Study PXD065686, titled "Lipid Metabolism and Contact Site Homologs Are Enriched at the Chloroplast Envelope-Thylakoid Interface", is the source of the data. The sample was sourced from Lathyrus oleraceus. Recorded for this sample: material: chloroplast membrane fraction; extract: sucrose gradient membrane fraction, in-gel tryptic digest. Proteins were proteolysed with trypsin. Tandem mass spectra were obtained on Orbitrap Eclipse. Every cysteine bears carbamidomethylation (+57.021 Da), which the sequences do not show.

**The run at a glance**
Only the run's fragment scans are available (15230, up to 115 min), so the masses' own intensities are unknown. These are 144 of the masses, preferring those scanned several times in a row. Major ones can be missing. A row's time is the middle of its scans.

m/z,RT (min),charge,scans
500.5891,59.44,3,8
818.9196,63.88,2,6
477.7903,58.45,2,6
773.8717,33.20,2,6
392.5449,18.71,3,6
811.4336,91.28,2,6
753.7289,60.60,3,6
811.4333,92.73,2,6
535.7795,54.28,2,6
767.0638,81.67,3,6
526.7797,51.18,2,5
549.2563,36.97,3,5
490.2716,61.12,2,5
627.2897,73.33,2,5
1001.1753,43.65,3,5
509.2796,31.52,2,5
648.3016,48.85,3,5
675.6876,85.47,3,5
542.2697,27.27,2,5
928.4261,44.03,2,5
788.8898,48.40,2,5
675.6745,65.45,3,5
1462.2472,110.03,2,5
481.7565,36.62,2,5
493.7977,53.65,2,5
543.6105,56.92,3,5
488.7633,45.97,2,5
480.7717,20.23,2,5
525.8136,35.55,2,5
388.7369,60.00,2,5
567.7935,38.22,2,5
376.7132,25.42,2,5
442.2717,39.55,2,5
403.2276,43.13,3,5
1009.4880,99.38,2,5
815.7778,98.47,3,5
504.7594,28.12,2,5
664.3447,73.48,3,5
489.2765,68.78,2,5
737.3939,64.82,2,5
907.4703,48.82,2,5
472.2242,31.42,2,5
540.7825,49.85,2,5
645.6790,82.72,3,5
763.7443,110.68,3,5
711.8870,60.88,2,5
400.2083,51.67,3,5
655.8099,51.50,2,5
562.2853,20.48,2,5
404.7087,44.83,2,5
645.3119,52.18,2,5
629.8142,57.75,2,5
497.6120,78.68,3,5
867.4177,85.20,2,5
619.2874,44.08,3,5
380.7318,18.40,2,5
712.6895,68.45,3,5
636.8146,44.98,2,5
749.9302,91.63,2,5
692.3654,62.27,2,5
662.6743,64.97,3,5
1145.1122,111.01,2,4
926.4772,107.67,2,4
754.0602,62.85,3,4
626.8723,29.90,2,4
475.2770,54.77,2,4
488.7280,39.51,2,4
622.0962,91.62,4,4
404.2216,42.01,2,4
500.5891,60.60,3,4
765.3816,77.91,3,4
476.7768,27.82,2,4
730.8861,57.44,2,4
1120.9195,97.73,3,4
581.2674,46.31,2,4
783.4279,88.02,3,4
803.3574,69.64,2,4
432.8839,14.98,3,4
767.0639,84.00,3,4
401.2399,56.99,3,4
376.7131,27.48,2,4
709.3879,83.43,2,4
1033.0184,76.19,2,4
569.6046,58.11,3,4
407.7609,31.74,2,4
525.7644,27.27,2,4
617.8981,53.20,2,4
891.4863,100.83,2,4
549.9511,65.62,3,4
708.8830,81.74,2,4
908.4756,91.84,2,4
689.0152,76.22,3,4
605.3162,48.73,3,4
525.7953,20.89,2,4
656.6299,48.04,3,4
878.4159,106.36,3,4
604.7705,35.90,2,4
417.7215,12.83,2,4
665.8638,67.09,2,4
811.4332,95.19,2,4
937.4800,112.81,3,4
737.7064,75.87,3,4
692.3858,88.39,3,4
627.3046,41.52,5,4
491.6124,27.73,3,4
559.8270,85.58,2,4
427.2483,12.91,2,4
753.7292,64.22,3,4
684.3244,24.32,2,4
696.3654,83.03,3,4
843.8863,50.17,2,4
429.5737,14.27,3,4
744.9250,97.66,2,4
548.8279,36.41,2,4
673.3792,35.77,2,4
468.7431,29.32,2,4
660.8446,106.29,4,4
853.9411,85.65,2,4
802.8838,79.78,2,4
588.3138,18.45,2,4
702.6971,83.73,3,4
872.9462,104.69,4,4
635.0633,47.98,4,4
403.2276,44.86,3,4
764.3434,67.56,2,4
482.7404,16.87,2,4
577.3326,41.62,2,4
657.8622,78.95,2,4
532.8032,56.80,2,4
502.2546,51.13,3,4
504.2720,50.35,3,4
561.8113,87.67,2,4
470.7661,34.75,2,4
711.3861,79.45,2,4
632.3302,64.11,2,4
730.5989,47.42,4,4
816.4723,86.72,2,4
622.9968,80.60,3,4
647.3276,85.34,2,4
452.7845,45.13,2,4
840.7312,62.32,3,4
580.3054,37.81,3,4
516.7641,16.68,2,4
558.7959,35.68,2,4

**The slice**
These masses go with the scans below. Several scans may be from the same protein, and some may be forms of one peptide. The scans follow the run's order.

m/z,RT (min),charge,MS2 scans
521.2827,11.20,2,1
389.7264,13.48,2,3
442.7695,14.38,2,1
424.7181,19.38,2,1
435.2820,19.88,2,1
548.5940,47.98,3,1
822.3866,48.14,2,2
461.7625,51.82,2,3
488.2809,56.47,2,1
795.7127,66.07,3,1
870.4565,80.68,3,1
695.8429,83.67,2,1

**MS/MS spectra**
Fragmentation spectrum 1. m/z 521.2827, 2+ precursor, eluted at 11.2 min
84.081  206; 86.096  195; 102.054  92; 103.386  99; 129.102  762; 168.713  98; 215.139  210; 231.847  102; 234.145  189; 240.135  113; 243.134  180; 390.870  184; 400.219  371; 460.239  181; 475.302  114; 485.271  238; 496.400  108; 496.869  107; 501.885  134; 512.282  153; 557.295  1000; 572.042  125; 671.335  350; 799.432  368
Interpretation: IEKNPPESK (0.99)
Peak assignments:
y5	557.295
y1-H2O	129.102
y7^2	400.219
y7	799.432
y6	671.335
b4	485.271
a2	215.139
imm. K-NH3	84.081
imm. L/I	86.096
y2	234.145
y4	460.239
b2	243.134
p-H2O^2	512.282
imm. E	102.054

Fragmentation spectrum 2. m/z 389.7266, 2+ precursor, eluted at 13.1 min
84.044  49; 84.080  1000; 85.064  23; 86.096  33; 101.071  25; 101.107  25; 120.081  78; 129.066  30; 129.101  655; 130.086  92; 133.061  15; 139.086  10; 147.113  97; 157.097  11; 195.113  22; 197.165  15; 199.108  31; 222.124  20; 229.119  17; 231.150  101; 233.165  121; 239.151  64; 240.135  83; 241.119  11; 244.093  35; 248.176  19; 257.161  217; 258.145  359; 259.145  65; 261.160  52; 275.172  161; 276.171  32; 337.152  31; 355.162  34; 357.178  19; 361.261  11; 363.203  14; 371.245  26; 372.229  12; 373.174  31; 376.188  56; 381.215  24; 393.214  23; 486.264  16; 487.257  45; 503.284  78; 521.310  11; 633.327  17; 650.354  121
Interpretation: KGN[Deamidated]LAFK (0.30)
Peak assignments:
imm. K-NH3	84.080
y1-H2O	129.101
y6	650.354
y1	147.113
y1-NH3	130.086
imm. F	120.081
imm. L/I	86.096
y2-H2O	276.171
b4-NH3^2	199.108
a1	101.107
p-NH3^2	381.215
y6-NH3	633.327

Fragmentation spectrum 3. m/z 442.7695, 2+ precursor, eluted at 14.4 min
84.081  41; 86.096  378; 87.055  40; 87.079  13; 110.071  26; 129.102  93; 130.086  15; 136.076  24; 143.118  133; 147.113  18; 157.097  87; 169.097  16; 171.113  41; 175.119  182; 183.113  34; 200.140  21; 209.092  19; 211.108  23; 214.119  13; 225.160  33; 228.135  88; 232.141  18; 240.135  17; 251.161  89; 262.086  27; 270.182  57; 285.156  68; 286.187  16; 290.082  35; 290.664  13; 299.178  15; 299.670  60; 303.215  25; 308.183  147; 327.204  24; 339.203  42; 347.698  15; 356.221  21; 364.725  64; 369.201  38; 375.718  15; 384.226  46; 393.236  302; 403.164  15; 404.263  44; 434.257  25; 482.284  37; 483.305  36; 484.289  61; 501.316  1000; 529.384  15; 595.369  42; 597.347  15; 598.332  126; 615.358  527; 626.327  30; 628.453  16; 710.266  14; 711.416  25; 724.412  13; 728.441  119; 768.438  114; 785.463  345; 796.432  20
Interpretation: VGLNPTKR (0.99)
Peak assignments:
y4	501.316
y5	615.358
imm. L/I	86.096
y7	785.463
y7^2	393.236
y1	175.119
y5^2	308.183
GL-CO internal	143.118
y5-NH3	598.332
y6	728.441
y7-NH3	768.438
a2	129.102
y4^2	251.161
LN internal	228.135
b2	157.097
GLN internal	285.156
y6^2	364.725
y4-NH3	484.289
y5-NH3^2	299.670
b3	270.182
b4	384.226
y3	404.263
imm. K-NH3	84.081
GL internal	171.113
imm. N	87.055
y4-H2O	483.305
y6-NH3	711.416
y2	303.215
p-NH3^2	434.257
PTK internal	327.204
LN-CO internal	200.140
y2-NH3	286.187
y5-H2O^2	299.178
y5-H2O	597.347

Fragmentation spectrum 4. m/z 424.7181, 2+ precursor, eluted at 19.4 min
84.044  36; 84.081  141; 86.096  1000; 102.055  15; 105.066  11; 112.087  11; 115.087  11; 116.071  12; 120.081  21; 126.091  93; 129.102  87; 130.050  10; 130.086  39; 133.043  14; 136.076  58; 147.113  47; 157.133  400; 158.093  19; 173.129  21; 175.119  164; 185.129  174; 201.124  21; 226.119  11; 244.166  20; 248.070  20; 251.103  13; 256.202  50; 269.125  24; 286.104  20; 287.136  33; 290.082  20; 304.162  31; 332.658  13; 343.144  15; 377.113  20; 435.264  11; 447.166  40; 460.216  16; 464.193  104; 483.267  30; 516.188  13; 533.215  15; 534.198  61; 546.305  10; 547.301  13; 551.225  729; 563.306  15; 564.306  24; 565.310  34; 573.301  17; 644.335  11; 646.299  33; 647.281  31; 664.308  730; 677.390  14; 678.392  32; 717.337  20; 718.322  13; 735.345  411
Interpretation: LAISCER (0.99)
Peak assignments:
imm. L/I	86.096
y5	664.308
y4	551.225
y6	735.345
a2	157.133
b2	185.129
y1	175.119
y3	464.193
y4-NH3	534.198
y3-NH3	447.166
imm. E-H2O	84.044
y5-H2O	646.299
y2-NH3	287.136
y5-NH3	647.281
y2	304.162
IS-CO internal	173.129
IS internal	201.124
y6-H2O	717.337
CE internal	290.082
SC internal	248.070
SCE internal	377.113
y1-NH3	158.093
y4-H2O	533.215
imm. E	102.055
imm. C(cam)	133.043
y6-NH3	718.322
y5^2	332.658
imm. R-NH3	112.087

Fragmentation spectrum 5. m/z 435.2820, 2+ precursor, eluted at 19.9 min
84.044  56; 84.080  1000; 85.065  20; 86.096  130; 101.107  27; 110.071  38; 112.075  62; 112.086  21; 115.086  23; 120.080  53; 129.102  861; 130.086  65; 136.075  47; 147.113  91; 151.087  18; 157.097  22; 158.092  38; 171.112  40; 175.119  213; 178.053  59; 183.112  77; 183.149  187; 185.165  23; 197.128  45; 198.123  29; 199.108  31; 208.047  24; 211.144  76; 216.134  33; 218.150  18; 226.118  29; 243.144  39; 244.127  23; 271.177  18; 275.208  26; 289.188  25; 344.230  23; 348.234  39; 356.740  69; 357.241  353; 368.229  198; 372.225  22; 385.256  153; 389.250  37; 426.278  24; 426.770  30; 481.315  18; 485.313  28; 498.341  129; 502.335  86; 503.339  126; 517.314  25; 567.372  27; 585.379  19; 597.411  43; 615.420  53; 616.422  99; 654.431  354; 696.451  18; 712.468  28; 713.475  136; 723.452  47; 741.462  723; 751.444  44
Interpretation: KSGVIPLR (0.99)
Peak assignments:
imm. K-NH3	84.080
y7	741.462
y6	654.431
y1	175.119
y3-NH3	368.229
y3	385.256
imm. L/I	86.096
y4	498.341
y7-H2O	723.452
y5	597.411
y1-NH3	158.092
b2	216.134
b2-NH3	199.108
p-NH3^2	426.770
b2-H2O	198.123
SGV-H2O internal	226.118
b5	485.313
a1	101.107
p-H2O^2	426.278
a4	344.230
SGV internal	244.127
b4	372.225
imm. R-NH3	112.086
y2-NH3	271.177
y4-NH3	481.315

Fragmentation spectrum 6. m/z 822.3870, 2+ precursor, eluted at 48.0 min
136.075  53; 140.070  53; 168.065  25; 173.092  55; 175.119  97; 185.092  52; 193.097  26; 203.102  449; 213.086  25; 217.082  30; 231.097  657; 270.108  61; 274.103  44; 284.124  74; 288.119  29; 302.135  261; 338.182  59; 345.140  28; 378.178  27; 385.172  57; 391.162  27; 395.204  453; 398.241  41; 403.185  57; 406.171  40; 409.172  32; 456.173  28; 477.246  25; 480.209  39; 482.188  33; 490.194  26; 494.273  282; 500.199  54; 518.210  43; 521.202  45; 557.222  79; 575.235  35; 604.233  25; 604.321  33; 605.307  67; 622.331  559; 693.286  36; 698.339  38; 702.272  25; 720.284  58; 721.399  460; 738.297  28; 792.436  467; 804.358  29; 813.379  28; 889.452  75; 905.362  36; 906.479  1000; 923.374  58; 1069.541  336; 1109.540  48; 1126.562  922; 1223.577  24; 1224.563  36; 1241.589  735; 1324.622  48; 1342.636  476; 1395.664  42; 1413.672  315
Interpretation: TEATDGYNAVQVGYR (0.99)
Peak assignments:
y8	906.479
y10	1126.562
y11	1241.589
b2	231.097
y5	622.331
y12	1342.636
y7	792.436
y6	721.399
y3	395.204
a2	203.102
y9	1069.541
y13	1413.672
y4	494.273
b3	302.135
y1	175.119
b6-H2O	557.222
y8-NH3	889.452
b3-H2O	284.124
y5-NH3	605.307
ATD-H2O internal	270.108
y2	338.182
b7-H2O	720.284
b9	923.374
b4-H2O	385.172
b4	403.185
AT internal	173.092
b5-H2O	500.199
imm. Y	136.075
y12-H2O	1324.622
y10-NH3	1109.540
TDG internal	274.103
b5	518.210
y13-H2O	1395.664
AVQV internal	398.241
GYNA internal	406.171
y13-H2O^2	698.339
y11-NH3	1224.563
b9-H2O	905.362
b6	575.235
TD internal	217.082
ATD internal	288.119
b7	738.297
ATDG internal	345.140
p-H2O^2	813.379
y3-NH3	378.178
b2-H2O	213.086
y4-NH3	477.246
y11-H2O	1223.577

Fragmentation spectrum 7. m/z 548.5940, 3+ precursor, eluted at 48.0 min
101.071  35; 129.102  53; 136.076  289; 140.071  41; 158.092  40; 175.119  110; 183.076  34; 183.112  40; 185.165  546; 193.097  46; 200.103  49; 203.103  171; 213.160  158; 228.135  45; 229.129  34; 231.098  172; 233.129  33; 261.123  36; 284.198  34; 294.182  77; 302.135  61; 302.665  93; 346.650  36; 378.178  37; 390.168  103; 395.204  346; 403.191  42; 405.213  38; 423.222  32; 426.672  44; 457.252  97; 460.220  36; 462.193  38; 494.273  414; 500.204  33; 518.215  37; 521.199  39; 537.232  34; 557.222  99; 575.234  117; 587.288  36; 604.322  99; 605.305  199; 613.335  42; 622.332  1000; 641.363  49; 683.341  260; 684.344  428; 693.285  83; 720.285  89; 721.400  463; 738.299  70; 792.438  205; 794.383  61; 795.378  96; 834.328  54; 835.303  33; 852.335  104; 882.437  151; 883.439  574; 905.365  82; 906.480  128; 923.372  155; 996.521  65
Same neutral mass as scan 6, in a different charge state and at about the same time. The peaks in common include scan 6's b9, y1, y3, y4, y5, y6, y7 and y8.
Interpretation: TEATDGYNAVQVGYR (0.99)
Peak assignments:
y5	622.332
y6	721.400
y4	494.273
y3	395.204
imm. Y	136.076
y7	792.438
y5-NH3	605.305
b2	231.098
a2	203.103
b9	923.372
y8	906.480
b6	575.234
y1	175.119
b8	852.335
b6-H2O	557.222
b7-H2O	720.285
b9-H2O	905.365
b7	738.299
b3	302.135
b8-H2O	834.328
VQ internal	228.135
y1-NH3	158.092
y3-NH3	378.178
b5	518.215
imm. Q	101.071
b5-H2O	500.204
Another precursor seems to contribute: VIAQPYEFK [z=2] - b2 213.160, b3 284.198, y2 294.182, y3 423.222, y5 683.341, y7 882.437

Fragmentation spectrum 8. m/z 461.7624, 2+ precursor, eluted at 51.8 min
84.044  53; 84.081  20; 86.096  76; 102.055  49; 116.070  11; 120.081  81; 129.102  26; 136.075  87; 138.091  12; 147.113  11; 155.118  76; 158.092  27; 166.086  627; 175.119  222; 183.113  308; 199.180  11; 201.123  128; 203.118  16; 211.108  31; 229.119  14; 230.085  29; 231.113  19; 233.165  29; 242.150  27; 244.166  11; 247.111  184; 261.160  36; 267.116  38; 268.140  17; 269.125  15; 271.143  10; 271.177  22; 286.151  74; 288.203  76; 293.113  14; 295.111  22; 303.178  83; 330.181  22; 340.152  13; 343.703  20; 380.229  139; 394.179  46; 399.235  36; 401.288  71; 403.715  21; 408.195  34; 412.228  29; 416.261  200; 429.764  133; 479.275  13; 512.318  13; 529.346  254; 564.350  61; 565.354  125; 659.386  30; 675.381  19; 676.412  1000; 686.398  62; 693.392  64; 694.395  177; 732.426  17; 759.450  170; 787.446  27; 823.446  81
Interpretation: VM[Oxidation]FLIQR (0.99)
Peak assignments:
y5	676.412
b2-CH4SO	183.113
y4	529.346
y1	175.119
y3	416.261
b2	247.111
y6-CH4SO	759.450
y6-CH4SO^2	380.229
p-CH4SO^2	429.764
y2	303.178
y6	823.446
imm. F	120.081
imm. L/I	86.096
y2-NH3	286.151
imm. Q-NH3	84.044
b3	394.179
M[Oxidation]F-CO internal	267.116
FL internal	261.160
y3-NH3	399.235
M[Oxidation]FL internal	408.195
y5-NH3	659.386
FL-CO internal	233.165
y6^2	412.228
y1-NH3	158.092
IQ internal	242.150
M[Oxidation]F internal	295.111
b3-CH4SO	330.181
y6-NH3^2	403.715
y4-NH3	512.318

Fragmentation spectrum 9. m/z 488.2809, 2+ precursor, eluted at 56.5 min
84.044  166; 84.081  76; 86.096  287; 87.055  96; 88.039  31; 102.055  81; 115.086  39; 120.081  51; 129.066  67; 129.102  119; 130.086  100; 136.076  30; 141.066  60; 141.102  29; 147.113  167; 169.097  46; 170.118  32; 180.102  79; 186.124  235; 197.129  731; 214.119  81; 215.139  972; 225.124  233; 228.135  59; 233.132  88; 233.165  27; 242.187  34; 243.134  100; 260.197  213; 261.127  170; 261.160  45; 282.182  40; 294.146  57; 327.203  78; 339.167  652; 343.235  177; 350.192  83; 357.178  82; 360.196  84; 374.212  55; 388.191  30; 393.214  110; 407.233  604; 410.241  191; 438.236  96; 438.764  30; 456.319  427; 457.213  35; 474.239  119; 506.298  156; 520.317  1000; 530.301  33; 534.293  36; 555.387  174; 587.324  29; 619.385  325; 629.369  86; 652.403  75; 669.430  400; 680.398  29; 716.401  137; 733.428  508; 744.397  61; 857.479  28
Interpretation: ELNVIM[Oxidation]IK (0.99)
Peak assignments:
y4	520.317
a2	215.139
b3-H2O	339.167
y3	407.233
y6	733.428
y4-CH4SO	456.319
y6-CH4SO	669.430
y5	619.385
imm. L/I	86.096
NV-CO internal	186.124
b2-H2O	225.124
y2	260.197
y3-CH4SO	343.235
y5-CH4SO	555.387
IM[Oxidation] internal	261.127
y1	147.113
imm. E-H2O	84.044
y6-NH3	716.401
y1-H2O	129.102
NVIM[Oxidation] internal	474.239
y1-NH3	130.086
b2	243.134
b4-H2O	438.236
imm. N	87.055
IM[Oxidation]-CO internal	233.132
VIM[Oxidation] internal	360.196
b3	357.178
a1	102.055
NV internal	214.119
LNV internal	327.203
imm. K-NH3	84.081
LN internal	228.135
IM[Oxidation]I internal	374.212
y2-H2O	242.187

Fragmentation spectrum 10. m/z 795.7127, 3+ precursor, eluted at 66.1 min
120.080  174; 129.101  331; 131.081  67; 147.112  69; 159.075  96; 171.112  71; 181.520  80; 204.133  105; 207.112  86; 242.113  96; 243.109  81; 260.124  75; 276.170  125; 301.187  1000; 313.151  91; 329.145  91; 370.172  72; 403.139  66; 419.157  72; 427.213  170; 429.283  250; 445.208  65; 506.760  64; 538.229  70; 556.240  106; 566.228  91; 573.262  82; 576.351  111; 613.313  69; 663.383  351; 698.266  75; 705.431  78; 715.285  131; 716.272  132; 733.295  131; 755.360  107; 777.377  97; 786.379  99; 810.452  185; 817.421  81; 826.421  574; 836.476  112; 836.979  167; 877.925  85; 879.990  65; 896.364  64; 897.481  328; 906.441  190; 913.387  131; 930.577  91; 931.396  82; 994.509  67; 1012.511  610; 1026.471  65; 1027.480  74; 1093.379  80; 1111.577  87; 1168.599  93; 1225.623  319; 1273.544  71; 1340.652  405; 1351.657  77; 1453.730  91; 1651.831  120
Interpretation: no peptide assigned

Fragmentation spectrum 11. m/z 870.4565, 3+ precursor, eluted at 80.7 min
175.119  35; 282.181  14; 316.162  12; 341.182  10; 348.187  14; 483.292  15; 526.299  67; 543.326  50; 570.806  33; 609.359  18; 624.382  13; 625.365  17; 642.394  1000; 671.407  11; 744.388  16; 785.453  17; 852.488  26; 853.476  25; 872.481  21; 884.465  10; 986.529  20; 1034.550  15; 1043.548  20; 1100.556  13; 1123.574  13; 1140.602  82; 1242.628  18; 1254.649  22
Interpretation: TGVTIGGGIQTDAAINPGNSGGPLLNSK (0.90)
Peak assignments:
y12	1140.602
y12^2	570.806
y13	1254.649
y9	872.481
y11	1043.548
y10	986.529
b14	1242.628
y8	785.453
y3	348.187
b12	1100.556
y12-NH3	1123.574
y6	671.407
b4-H2O	341.182

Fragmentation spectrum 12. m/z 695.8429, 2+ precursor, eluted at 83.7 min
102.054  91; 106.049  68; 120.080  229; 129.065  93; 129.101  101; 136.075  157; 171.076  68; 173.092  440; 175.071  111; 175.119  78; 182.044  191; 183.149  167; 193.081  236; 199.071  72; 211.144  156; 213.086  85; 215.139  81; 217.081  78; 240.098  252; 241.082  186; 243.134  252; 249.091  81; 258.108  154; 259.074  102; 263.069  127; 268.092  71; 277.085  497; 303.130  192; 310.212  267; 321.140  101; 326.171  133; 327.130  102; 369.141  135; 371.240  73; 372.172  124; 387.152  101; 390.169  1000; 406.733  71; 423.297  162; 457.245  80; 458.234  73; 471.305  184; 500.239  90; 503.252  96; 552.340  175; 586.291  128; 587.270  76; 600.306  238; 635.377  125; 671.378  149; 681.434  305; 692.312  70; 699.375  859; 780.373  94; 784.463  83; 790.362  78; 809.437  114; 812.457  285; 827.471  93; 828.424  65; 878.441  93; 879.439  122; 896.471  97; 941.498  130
Interpretation: M[Oxidation]ELPLVLEEQSS (0.99)
Peak assignments:
b3	390.169
b6	699.375
b2	277.085
b7	812.457
PLV internal	310.212
b5	600.306
y2	193.081
y3-H2O	303.130
PLVLE internal	552.340
LPLV internal	423.297
a6	671.378
EEQ-H2O internal	369.141
b3-CH4SO	326.171
b8	941.498
b6-CH4SO	635.377
y2-H2O	175.071
b2-H2O	259.074
EEQ internal	387.152
y3	321.140
imm. E	102.054
b2-CH4SO	213.086
a7	784.463
a2	249.091
y6	692.312
y1	106.049

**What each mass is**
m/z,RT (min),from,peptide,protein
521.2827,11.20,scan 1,IEKNPPESK,(S)-ureidoglycine aminohydrolase cupin domain-containing protein (A0A9D4WBI4)
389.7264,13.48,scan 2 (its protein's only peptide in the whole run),KGN[Deamidated]LAFK (only a guess),"Membralin (A0A9D5BRX2), if the peptide is right (rests on one peptide)"
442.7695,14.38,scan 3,VGLNPTKR,Protease Do-like 8 (A0A9D5BG97)
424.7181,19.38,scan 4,LAISCER,HEMC
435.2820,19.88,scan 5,KSGVIPLR,Large ribosomal subunit protein uL3c (A0A9D4WIS6)
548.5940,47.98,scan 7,TEATDGYNAVQVGYR,Large ribosomal subunit protein uL3c (A0A9D4WIS6)
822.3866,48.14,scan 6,TEATDGYNAVQVGYR,Large ribosomal subunit protein uL3c (A0A9D4WIS6)
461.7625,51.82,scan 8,VM[Oxidation]FLIQR,Protease Do-like 8 (A0A9D5BG97)
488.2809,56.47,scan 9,ELNVIM[Oxidation]IK,Large ribosomal subunit protein uL3c (A0A9D4WIS6)
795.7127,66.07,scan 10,unlabelled,-
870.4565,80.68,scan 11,TGVTIGGGIQTDAAINPGNSGGPLLNSK,Protease Do-like 8 (A0A9D5BG97)
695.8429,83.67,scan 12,M[Oxidation]ELPLVLEEQSS,Protease Do-like 8 (A0A9D5BG97)

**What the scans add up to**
- Scans 3, 8, 11 and 12: 4 peptides of Protease Do-like 8 (KIW84_011892, A0A9D5BG97). These scans cover residues 277-304, 384-391, 430-436 and 441-452 of its 452 residues.
- Scans 5, 6, 7 and 9: 3 peptides of Large ribosomal subunit protein uL3c (KIW84_050024, A0A9D4WIS6). These scans cover residues 100-114, 131-138 and 244-251 of its 277 residues.